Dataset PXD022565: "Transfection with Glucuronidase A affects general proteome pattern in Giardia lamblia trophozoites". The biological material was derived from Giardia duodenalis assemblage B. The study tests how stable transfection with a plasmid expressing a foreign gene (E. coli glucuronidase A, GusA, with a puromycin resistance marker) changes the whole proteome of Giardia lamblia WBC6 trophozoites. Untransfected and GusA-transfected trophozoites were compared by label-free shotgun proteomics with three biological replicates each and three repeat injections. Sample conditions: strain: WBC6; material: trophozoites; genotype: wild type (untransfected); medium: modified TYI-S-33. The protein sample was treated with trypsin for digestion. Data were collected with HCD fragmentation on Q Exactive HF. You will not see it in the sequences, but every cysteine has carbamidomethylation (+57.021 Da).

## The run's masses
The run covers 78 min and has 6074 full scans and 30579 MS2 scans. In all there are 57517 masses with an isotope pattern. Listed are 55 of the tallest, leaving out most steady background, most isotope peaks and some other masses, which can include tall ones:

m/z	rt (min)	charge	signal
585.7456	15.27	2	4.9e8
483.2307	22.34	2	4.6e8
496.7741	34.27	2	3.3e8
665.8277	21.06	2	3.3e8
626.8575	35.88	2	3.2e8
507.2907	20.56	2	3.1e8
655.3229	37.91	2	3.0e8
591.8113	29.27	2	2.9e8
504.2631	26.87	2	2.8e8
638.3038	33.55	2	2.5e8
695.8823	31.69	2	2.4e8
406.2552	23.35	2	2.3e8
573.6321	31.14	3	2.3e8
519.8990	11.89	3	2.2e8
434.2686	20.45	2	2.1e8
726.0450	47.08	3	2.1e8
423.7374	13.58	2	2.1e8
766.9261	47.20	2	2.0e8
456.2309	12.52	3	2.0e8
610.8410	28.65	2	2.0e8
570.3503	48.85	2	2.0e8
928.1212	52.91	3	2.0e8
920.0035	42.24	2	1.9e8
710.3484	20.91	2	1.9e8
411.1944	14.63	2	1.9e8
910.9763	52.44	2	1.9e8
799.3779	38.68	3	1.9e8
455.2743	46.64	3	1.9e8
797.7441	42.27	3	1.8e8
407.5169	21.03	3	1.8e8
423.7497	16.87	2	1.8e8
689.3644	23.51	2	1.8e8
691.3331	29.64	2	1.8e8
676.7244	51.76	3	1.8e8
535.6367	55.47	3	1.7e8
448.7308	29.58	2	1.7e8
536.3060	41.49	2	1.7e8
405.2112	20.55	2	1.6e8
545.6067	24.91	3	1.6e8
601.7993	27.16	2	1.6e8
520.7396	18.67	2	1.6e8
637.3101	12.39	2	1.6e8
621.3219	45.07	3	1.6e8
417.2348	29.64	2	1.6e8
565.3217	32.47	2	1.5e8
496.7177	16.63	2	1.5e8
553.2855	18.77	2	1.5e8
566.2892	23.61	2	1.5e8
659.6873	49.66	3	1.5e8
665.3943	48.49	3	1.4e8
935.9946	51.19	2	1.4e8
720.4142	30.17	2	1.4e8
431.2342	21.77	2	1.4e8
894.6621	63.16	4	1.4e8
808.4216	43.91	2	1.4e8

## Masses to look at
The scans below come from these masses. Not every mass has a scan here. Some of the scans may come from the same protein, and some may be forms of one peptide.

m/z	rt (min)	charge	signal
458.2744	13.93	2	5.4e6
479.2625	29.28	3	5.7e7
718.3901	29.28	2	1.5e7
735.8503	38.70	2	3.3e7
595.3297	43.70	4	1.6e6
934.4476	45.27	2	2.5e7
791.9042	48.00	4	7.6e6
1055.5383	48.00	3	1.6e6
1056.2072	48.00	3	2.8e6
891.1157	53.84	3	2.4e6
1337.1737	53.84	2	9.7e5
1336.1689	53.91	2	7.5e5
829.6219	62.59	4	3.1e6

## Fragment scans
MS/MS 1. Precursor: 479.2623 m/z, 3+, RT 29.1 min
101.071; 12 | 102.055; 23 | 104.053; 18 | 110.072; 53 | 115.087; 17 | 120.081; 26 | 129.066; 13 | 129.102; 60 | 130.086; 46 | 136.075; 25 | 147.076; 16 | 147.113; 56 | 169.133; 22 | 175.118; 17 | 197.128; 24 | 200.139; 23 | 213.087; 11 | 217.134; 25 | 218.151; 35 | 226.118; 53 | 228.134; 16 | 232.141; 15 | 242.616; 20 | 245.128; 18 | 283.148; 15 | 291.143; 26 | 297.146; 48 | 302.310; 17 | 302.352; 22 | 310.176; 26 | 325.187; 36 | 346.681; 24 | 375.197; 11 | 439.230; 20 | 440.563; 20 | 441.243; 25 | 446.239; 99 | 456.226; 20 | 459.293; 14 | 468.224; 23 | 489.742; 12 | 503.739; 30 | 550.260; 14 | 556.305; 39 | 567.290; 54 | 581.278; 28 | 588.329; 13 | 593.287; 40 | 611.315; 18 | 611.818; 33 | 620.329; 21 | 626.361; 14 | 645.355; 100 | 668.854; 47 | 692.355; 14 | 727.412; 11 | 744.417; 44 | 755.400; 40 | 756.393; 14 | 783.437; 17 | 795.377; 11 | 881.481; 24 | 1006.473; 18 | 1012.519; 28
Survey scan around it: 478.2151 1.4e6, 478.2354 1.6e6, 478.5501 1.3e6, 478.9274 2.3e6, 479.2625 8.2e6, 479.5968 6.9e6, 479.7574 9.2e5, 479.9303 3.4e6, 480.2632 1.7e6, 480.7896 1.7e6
Rank 1: VPQVMHVGEGALAK
Match probability: 0.99
Source protein: Aldehyde-alcohol dehydrogenase (QR46_0787, A0A132NYN4)
Fragment ions: 147.113 = y(1); 218.151 = y(2); 459.293 = y(5); 588.329 = y(6); 645.355 = y(7); 744.417 = y(8); 881.481 = y(9); 441.243 = y(9)^2; 1012.519 = y(10); 556.305 = y(11)^2; 620.329 = y(12)^2; 668.854 = y(13)^2; 446.239 = y(13)^3; 197.128 = b(2); 325.187 = b(3); 692.355 = b(6); 346.681 = b(6)^2; 129.102 = y(1)-18; 130.086 = y(1)-17; 200.139 = y(2)-18; 611.315 = y(12)-18^2; 611.818 = y(12)-17^2; 169.133 = a(2); 129.066 = internal GA; 226.118 = internal PQ; 228.134 = internal QV; 456.226 = internal PQVM; 593.287 = internal PQVMH; 101.071 = Q immonium; 102.055 = E immonium; 104.053 = M immonium; 110.072 = H immonium

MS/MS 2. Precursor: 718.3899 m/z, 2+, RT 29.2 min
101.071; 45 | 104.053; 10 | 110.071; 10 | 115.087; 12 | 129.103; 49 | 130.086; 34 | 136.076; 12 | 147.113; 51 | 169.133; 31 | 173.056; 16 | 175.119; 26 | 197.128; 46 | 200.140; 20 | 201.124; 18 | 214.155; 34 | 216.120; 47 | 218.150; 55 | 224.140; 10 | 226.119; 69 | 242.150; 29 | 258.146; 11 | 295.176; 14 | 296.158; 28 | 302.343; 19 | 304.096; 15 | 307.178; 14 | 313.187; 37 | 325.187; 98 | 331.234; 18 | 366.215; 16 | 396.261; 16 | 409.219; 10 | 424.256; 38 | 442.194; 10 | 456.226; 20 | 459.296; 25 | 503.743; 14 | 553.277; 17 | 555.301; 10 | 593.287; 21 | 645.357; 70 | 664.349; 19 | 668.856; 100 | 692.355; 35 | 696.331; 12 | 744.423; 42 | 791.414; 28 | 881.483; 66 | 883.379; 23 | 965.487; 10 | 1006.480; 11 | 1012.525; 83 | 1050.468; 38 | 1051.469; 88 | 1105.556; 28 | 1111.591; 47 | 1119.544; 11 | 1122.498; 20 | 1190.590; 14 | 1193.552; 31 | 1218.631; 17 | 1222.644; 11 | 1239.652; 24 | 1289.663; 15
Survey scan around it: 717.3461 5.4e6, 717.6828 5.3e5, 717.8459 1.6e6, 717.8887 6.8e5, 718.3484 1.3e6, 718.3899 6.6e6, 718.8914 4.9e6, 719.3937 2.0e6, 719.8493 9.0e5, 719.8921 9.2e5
Same neutral mass as scan 1, in a different charge state and at about the same time. Recurring here: scan 1's y(1), y(2), y(5), y(7), y(8), y(9), y(10) and y(13)^2.
Rank 1: VPQVMHVGEGALAK
Match probability: 0.99
Source protein: Aldehyde-alcohol dehydrogenase (QR46_0787, A0A132NYN4)
Fragment ions: 147.113 = y(1); 218.150 = y(2); 331.234 = y(3); 459.296 = y(5); 645.357 = y(7); 744.423 = y(8); 881.483 = y(9); 1012.525 = y(10); 1111.591 = y(11); 1239.652 = y(12); 668.856 = y(13)^2; 197.128 = b(2); 325.187 = b(3); 424.256 = b(4); 555.301 = b(5); 692.355 = b(6); 1105.556 = b(11); 553.277 = b(11)^2; 1218.631 = b(12); 1289.663 = b(13); 129.103 = y(1)-18; 130.086 = y(1)-17; 200.140 = y(2)-18; 201.124 = y(2)-17; 307.178 = b(3)-18; 169.133 = a(2); 396.261 = a(4); 226.119 = internal PQ; 242.150 = internal GAL; 313.187 = internal GALA; 456.226 = internal PQVM; 593.287 = internal PQVMH; 101.071 = Q immonium; 104.053 = M immonium; 110.071 = H immonium

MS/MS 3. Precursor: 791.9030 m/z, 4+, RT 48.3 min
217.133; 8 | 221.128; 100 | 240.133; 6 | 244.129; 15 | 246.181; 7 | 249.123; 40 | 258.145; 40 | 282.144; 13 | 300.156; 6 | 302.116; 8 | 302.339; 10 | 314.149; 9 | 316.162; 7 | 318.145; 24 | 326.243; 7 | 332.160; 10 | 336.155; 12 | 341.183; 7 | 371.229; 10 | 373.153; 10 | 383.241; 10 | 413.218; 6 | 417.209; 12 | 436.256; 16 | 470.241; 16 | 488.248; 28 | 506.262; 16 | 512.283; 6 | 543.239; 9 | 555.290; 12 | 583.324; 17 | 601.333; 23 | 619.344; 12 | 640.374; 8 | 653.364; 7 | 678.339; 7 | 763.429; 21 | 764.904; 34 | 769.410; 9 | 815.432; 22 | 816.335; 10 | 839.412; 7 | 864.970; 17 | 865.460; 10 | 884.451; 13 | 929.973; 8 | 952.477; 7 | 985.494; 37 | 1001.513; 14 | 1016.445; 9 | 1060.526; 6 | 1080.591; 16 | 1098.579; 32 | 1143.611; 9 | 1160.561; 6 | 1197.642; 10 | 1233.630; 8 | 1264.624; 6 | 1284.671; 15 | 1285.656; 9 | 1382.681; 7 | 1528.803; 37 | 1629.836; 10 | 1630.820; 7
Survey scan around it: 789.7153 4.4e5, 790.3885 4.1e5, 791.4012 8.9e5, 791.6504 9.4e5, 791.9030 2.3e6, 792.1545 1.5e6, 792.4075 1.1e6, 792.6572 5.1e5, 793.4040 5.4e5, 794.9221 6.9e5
Rank 1: TFSVAIPTTSGTGSEVTPFSVITDEKEHVK
Match probability: 0.99
Source protein: Aldehyde-alcohol dehydrogenase (QR46_0787, A0A132NYN4)
Fragment ions: 246.181 = y(2); 383.241 = y(3); 512.283 = y(4); 640.374 = y(5); 769.410 = y(6); 884.451 = y(7); 985.494 = y(8); 1098.579 = y(9); 1197.642 = y(10); 1284.671 = y(11); 1528.803 = y(13); 764.904 = y(13)^2; 1629.836 = y(14); 815.432 = y(14)^2; 864.970 = y(15)^2; 1001.513 = y(18)^2; 249.123 = b(2); 336.155 = b(3); 506.262 = b(5); 619.344 = b(6); 1264.624 = y(24)-18^2; 318.145 = b(3)-18; 417.209 = b(4)-18; 488.248 = b(5)-18; 601.333 = b(6)-18; 1382.681 = b(27)-18^2; 221.128 = a(2); 240.133 = internal EK-18; 258.145 = internal EK; 282.144 = internal PTT-18; 300.156 = internal PTT; 314.149 = internal PFS-18; 332.160 = internal PFS; 371.229 = internal SVAI

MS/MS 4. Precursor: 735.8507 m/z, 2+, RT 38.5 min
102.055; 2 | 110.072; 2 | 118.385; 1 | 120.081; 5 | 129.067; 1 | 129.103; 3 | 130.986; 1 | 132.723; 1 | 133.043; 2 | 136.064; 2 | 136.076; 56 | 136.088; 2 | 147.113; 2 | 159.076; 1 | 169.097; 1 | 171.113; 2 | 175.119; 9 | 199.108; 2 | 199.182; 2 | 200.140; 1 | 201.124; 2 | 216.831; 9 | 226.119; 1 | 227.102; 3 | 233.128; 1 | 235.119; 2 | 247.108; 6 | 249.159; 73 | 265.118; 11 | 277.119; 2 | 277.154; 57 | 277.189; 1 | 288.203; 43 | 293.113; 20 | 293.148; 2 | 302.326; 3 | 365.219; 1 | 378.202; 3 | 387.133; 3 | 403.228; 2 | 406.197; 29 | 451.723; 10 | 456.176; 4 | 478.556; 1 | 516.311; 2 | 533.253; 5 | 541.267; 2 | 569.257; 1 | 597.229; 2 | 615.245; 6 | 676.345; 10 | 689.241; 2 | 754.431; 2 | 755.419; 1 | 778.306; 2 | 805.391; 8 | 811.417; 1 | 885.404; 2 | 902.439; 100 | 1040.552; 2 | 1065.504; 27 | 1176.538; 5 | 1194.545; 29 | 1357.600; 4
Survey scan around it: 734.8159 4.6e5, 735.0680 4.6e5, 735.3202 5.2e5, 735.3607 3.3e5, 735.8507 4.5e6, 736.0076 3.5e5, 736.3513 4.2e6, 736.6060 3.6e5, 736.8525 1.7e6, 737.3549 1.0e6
Rank 1: IYEYPECLDLR
Match probability: 0.99
Source protein: Aldehyde-alcohol dehydrogenase (QR46_0787, A0A132NYN4)
Fragment ions: 175.119 = y(1); 288.203 = y(2); 403.228 = y(3); 516.311 = y(4); 676.345 = y(5); 805.391 = y(6); 902.439 = y(7); 451.723 = y(7)^2; 1065.504 = y(8); 533.253 = y(8)^2; 1194.545 = y(9); 1357.600 = y(10); 277.154 = b(2); 406.197 = b(3); 569.257 = b(4); 1176.538 = y(9)-18; 249.159 = a(2); 378.202 = a(3); 541.267 = a(4); 199.108 = internal PE-28; 227.102 = internal PE; 265.118 = internal YE-28; 293.113 = internal YE; 387.133 = internal PEC; 456.176 = internal YEY; 615.245 = internal PECLD; 102.055 = E immonium; 133.043 = C(cam) immonium; 136.076 = Y immonium

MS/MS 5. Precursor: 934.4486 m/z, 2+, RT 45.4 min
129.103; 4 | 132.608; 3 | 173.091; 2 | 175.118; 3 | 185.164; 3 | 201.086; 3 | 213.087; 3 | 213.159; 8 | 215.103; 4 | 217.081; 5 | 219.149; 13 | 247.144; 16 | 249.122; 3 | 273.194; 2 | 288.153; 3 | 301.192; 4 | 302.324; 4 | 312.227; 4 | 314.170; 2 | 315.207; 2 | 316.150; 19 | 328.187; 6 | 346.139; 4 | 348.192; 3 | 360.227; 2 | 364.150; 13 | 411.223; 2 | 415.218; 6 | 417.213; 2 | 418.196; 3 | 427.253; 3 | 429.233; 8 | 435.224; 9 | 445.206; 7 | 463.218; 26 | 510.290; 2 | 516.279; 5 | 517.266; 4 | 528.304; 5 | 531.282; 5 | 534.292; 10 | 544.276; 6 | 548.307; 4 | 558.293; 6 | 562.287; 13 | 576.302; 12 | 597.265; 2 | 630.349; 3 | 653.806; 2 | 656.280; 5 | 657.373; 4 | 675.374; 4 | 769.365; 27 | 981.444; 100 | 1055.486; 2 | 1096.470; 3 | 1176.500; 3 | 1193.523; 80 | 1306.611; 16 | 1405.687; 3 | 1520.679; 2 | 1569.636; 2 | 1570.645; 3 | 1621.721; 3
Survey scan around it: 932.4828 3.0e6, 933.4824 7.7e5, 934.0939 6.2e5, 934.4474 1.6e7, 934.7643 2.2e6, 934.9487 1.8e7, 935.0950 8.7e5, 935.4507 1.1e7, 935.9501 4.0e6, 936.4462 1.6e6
Rank 1: VFTDVLPDPDLGTCYR
Match probability: 0.99
Source protein: Aldehyde-alcohol dehydrogenase (QR46_0787, A0A132NYN4)
Fragment ions: 175.118 = y(1); 656.280 = y(5); 769.365 = y(6); 981.444 = y(8); 1096.470 = y(9); 1193.523 = y(10); 597.265 = y(10)^2; 1306.611 = y(11); 653.806 = y(11)^2; 1405.687 = y(12); 247.144 = b(2); 348.192 = b(3); 463.218 = b(4); 562.287 = b(5); 675.374 = b(6); 1176.500 = y(10)-17; 445.206 = b(4)-18; 544.276 = b(5)-18; 219.149 = a(2); 435.224 = a(4); 534.292 = a(5); 185.164 = internal VL-28; 213.087 = internal PD; 213.159 = internal VL; 215.103 = internal DV; 217.081 = internal TD; 249.122 = internal FT; 316.150 = internal TDV; 328.187 = internal DVL; 346.139 = internal FTD-18; 364.150 = internal FTD; 429.233 = internal TDVL

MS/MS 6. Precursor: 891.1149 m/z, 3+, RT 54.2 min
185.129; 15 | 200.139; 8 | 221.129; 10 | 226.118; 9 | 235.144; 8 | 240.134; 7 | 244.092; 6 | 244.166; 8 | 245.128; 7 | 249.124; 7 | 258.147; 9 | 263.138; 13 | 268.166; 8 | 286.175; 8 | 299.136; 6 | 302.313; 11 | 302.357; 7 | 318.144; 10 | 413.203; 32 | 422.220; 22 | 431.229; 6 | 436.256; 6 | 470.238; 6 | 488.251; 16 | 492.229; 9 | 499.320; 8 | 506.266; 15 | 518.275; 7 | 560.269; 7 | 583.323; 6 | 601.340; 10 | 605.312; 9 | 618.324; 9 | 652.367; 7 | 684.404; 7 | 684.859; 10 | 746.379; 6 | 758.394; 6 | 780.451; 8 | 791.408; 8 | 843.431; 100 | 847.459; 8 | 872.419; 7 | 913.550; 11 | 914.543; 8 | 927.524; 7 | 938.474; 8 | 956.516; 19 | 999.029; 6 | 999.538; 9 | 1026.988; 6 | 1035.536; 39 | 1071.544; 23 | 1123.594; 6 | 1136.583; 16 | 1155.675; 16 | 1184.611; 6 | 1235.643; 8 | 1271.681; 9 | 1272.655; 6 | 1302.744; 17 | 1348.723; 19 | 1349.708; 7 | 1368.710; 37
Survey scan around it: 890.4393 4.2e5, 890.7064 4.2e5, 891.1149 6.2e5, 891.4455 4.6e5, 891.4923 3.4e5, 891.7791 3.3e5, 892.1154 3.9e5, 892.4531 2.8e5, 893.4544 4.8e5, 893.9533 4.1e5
Against scan 3, the neutral mass is about 493.26 Da lighter. Shared peaks include that scan's b(2) and b(5). Shifted by that mass, divided by the ion's charge: scan 3's y(8) to 492.229 (y(4) here), y(9) to 605.312 (y(5) here), y(11) to 791.408 (y(7) here), y(13) to 1035.536 (y(9) here), y(13)^2 to 518.275 (y(9)^2 here).
Rank 1: TFSVAIPTTSGTGSEVTPFSVITDEK
Match probability: 0.90
Source protein: Aldehyde-alcohol dehydrogenase (QR46_0787, A0A132NYN4)
Fragment ions: 492.229 = y(4); 605.312 = y(5); 791.408 = y(7); 938.474 = y(8); 1035.536 = y(9); 518.275 = y(9)^2; 1136.583 = y(10); 1235.643 = y(11); 618.324 = y(11)^2; 1026.988 = y(20)^2; 249.124 = b(2); 506.266 = b(5); 258.147 = y(2)-18; 746.379 = y(14)-17^2; 318.144 = b(3)-18; 488.251 = b(5)-18; 601.340 = b(6)-18; 221.129 = a(2); 431.229 = internal PFSV

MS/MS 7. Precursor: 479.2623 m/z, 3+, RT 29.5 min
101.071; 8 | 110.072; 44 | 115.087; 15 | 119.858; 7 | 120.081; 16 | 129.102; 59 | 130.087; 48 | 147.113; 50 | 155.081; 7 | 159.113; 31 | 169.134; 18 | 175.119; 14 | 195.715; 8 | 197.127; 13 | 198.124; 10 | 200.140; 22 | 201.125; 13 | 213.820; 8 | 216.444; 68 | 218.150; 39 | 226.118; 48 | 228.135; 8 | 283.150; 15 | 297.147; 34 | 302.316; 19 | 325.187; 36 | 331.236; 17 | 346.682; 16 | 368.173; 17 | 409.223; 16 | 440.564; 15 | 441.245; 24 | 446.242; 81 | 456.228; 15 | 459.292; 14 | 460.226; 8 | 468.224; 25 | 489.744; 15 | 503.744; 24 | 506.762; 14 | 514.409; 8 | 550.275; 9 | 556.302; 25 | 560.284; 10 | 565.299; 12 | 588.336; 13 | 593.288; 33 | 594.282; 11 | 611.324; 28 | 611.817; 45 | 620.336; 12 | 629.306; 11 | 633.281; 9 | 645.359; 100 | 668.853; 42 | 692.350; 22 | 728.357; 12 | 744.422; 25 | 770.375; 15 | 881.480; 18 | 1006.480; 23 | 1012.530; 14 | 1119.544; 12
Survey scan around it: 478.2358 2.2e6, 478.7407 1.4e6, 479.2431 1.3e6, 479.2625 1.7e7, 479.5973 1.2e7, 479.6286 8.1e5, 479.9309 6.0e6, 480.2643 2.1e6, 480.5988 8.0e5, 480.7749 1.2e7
The same precursor as scan 1 and at about the same time. The peaks in common include that scan's y(8), y(9), y(9)^2, y(10), y(11)^2, y(12)^2, y(13)^2 and y(13)^3.
Rank 1: VPQVMHVGEGALAK
Match probability: 0.99
Source protein: Aldehyde-alcohol dehydrogenase (QR46_0787, A0A132NYN4)
Fragment ions: 147.113 = y(1); 218.150 = y(2); 331.236 = y(3); 459.292 = y(5); 588.336 = y(6); 645.359 = y(7); 744.422 = y(8); 881.480 = y(9); 441.245 = y(9)^2; 1012.530 = y(10); 506.762 = y(10)^2; 556.302 = y(11)^2; 620.336 = y(12)^2; 668.853 = y(13)^2; 446.242 = y(13)^3; 197.127 = b(2); 325.187 = b(3); 692.350 = b(6); 346.682 = b(6)^2; 129.102 = y(1)-18; 130.087 = y(1)-17; 200.140 = y(2)-18; 201.125 = y(2)-17; 611.324 = y(12)-18^2; 611.817 = y(12)-17^2; 169.134 = a(2); 198.124 = internal PQ-28; 226.118 = internal PQ; 228.135 = internal QV; 368.173 = internal VMH; 456.228 = internal PQVM; 593.288 = internal PQVMH; 101.071 = Q immonium; 110.072 = H immonium

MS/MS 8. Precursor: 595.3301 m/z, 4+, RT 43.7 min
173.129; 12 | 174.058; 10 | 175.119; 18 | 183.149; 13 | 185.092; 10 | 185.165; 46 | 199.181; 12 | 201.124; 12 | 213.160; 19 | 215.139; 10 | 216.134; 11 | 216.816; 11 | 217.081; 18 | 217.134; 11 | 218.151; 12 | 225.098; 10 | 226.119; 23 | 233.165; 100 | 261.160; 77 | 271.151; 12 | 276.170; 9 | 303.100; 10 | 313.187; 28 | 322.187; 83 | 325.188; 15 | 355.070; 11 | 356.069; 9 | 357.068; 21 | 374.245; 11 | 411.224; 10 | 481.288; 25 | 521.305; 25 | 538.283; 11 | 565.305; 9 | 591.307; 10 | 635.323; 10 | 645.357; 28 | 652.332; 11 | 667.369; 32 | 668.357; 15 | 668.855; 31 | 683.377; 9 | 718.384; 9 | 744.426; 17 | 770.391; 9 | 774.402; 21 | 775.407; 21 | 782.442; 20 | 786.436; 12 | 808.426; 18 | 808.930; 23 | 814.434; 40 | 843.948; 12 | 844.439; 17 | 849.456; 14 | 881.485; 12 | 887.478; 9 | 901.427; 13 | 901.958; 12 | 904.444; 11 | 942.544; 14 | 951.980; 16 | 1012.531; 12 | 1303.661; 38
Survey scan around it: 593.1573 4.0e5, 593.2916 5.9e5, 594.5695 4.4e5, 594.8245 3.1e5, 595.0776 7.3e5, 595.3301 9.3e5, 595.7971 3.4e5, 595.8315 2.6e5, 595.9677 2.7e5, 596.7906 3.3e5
Rank 1: RNPLWFKVPQVMHVGEGALAK isolated at M+1
Match probability: 0.99
Source protein: Aldehyde-alcohol dehydrogenase (QR46_0787, A0A132NYN4)
Fragment ions: 218.151 = y(2); 645.357 = y(7); 744.426 = y(8); 881.485 = y(9); 1012.531 = y(10); 668.855 = y(13)^2; 718.384 = y(14)^2; 782.442 = y(15)^2; 271.151 = b(2); 481.288 = b(4); 667.369 = b(5); 814.434 = b(6); 942.544 = b(7); 521.305 = b(8)^2; 201.124 = y(2)-17; 325.188 = b(5)-18^2; 808.426 = b(13)-18^2; 808.930 = b(13)-17^2; 313.187 = internal GALA

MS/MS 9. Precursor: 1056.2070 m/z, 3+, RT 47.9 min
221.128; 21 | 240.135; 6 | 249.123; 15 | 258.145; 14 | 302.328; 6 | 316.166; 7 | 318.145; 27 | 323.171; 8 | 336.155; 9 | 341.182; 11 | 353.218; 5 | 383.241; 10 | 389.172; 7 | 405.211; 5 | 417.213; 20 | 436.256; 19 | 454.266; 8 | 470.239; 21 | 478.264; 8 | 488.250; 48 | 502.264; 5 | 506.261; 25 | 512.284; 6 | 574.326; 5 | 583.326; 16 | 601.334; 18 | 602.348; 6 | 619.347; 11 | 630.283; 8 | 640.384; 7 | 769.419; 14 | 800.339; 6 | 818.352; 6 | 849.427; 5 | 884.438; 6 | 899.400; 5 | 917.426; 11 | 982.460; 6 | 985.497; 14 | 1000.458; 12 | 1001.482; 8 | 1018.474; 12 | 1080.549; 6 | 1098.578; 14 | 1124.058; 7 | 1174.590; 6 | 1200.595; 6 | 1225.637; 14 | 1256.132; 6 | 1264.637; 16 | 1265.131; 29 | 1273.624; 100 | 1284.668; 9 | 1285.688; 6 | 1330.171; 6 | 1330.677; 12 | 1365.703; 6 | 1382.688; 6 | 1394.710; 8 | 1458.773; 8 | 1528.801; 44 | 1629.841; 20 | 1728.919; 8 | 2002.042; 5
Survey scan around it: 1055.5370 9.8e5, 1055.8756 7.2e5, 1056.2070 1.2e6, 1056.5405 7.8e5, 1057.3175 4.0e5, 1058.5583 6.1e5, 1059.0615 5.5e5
Rank 1: TFSVAIPTTSGTGSEVTPFSVITDEKEHVK isolated at M+2
Match probability: 0.99
Source protein: Aldehyde-alcohol dehydrogenase (QR46_0787, A0A132NYN4)
Fragment ions: 383.241 = y(3); 512.284 = y(4); 640.384 = y(5); 769.419 = y(6); 884.438 = y(7); 985.497 = y(8); 1098.578 = y(9); 1284.668 = y(11); 1528.801 = y(13); 1629.841 = y(14); 1728.919 = y(15); 2002.042 = y(18); 1080.549 = y(20)^2; 1124.058 = y(21)^2; 1174.590 = y(22)^2; 1273.624 = y(24)^2; 1330.171 = y(25)^2; 1365.703 = y(26)^2; 1458.773 = y(28)^2; 249.123 = b(2); 336.155 = b(3); 506.261 = b(5); 619.347 = b(6); 1264.637 = y(24)-18^2; 1265.131 = y(24)-17^2; 318.145 = b(3)-18; 417.213 = b(4)-18; 488.250 = b(5)-18; 601.334 = b(6)-18; 1382.688 = b(27)-18^2; 221.128 = a(2); 478.264 = a(5); 240.135 = internal EK-18; 258.145 = internal EK; 405.211 = internal FSVA; 1330.677 = y(25)^2 isotope

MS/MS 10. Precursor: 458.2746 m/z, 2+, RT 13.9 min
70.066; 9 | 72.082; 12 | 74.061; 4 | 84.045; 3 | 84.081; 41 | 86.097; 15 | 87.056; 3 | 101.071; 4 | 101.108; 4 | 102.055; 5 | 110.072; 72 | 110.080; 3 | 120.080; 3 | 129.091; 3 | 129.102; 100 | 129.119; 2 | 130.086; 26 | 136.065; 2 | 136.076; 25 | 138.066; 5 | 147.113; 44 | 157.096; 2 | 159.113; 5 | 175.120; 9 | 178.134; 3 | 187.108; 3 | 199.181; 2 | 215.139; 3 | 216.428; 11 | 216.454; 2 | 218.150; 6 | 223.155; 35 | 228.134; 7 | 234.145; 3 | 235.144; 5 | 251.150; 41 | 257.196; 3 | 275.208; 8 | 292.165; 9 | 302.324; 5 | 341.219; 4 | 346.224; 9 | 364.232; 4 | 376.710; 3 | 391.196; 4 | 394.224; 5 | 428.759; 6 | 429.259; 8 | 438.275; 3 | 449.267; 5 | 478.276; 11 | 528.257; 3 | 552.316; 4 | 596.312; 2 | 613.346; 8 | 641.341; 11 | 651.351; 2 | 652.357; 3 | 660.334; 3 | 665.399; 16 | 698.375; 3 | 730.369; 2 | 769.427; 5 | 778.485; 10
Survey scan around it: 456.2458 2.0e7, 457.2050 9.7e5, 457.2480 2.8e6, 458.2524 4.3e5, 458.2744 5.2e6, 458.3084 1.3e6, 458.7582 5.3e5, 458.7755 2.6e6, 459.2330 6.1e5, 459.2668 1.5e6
Rank 1: HLLNYKK
Match probability: 0.99
Source protein: Aldehyde-alcohol dehydrogenase (QR46_0787, A0A132NYN4)
Fragment ions: 147.113 = y(1); 275.208 = y(2); 438.275 = y(3); 552.316 = y(4); 665.399 = y(5); 778.485 = y(6); 251.150 = b(2); 364.232 = b(3); 478.276 = b(4); 641.341 = b(5); 769.427 = b(6); 129.102 = y(1)-18; 130.086 = y(1)-17; 257.196 = y(2)-18; 346.224 = b(3)-18; 376.710 = b(6)-17^2; 223.155 = a(2); 613.346 = a(5); 449.267 = prec-18^2; 228.134 = internal LN; 292.165 = internal YK; 341.219 = internal LLN; 391.196 = internal LNY; 84.081 = K-17 immonium; 86.097 = L/I immonium; 87.056 = N immonium; 101.108 = K immonium; 110.072 = H immonium; 136.076 = Y immonium

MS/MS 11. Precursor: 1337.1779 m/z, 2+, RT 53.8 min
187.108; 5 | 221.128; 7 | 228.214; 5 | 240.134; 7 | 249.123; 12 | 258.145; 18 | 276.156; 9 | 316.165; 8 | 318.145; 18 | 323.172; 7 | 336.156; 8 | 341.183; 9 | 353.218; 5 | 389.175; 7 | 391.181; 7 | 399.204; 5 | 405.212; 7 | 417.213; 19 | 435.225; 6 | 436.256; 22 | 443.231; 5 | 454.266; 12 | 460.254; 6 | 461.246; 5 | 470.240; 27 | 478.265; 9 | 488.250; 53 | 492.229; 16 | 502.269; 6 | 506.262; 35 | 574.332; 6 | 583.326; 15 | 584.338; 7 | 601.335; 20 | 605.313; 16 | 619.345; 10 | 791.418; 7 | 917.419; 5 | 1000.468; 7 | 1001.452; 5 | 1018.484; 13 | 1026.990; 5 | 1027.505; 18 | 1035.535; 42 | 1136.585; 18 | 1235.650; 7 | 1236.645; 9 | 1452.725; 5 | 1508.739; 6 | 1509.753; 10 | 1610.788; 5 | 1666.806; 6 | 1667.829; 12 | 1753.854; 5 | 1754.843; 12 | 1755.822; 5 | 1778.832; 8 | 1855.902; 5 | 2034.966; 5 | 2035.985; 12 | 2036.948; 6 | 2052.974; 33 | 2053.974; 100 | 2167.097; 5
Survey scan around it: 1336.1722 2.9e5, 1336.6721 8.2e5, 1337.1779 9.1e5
Rank 1: TFSVAIPTTSGTGSEVTPFSVITDEK isolated at M+2
Match probability: 0.99
Source protein: Aldehyde-alcohol dehydrogenase (QR46_0787, A0A132NYN4)
Fragment ions: 276.156 = y(2); 391.181 = y(3); 492.229 = y(4); 605.313 = y(5); 791.418 = y(7); 1035.535 = y(9); 1136.585 = y(10); 1235.650 = y(11); 1508.739 = y(14); 1666.806 = y(16); 1753.854 = y(17); 2052.974 = y(20); 1026.990 = y(20)^2; 249.123 = b(2); 336.156 = b(3); 435.225 = b(4); 506.262 = b(5); 619.345 = b(6); 258.145 = y(2)-18; 2034.966 = y(20)-18; 2035.985 = y(20)-17; 1018.484 = y(20)-17^2; 318.145 = b(3)-18; 417.213 = b(4)-18; 488.250 = b(5)-18; 601.335 = b(6)-18; 221.128 = a(2); 478.265 = a(5); 187.108 = internal SV; 405.212 = internal FSVA; 1236.645 = y(11) isotope; 1509.753 = y(14) isotope; 1754.843 = y(17) isotope; 2053.974 = y(20) isotope

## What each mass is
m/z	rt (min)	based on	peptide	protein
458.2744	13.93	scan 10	HLLNYKK	Aldehyde-alcohol dehydrogenase (A0A132NYN4)
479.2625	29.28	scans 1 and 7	VPQVMHVGEGALAK	Aldehyde-alcohol dehydrogenase (A0A132NYN4)
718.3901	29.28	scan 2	VPQVMHVGEGALAK	Aldehyde-alcohol dehydrogenase (A0A132NYN4)
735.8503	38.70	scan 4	IYEYPECLDLR	Aldehyde-alcohol dehydrogenase (A0A132NYN4)
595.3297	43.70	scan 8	RNPLWFKVPQVMHVGEGALAK isolated at M+1	Aldehyde-alcohol dehydrogenase (A0A132NYN4)
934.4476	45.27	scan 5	VFTDVLPDPDLGTCYR	Aldehyde-alcohol dehydrogenase (A0A132NYN4)
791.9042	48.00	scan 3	TFSVAIPTTSGTGSEVTPFSVITDEKEHVK	Aldehyde-alcohol dehydrogenase (A0A132NYN4)
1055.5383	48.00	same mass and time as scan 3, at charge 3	TFSVAIPTTSGTGSEVTPFSVITDEKEHVK	Aldehyde-alcohol dehydrogenase (A0A132NYN4)
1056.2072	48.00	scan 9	TFSVAIPTTSGTGSEVTPFSVITDEKEHVK isolated at M+2	Aldehyde-alcohol dehydrogenase (A0A132NYN4)
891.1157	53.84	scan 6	TFSVAIPTTSGTGSEVTPFSVITDEK	Aldehyde-alcohol dehydrogenase (A0A132NYN4)
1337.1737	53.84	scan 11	TFSVAIPTTSGTGSEVTPFSVITDEK isolated at M+2	Aldehyde-alcohol dehydrogenase (A0A132NYN4)
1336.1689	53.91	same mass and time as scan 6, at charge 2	TFSVAIPTTSGTGSEVTPFSVITDEK	Aldehyde-alcohol dehydrogenase (A0A132NYN4)
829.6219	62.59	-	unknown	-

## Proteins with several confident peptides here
- Scans 1, 2, 3, 4, 5, 6, 7, 8, 9, 10 and 11: 7 peptides of Aldehyde-alcohol dehydrogenase (QR46_0787, A0A132NYN4). These scans cover residues 455-461, 467-487, 530-545, 598-608 and 612-641 of its 888 residues.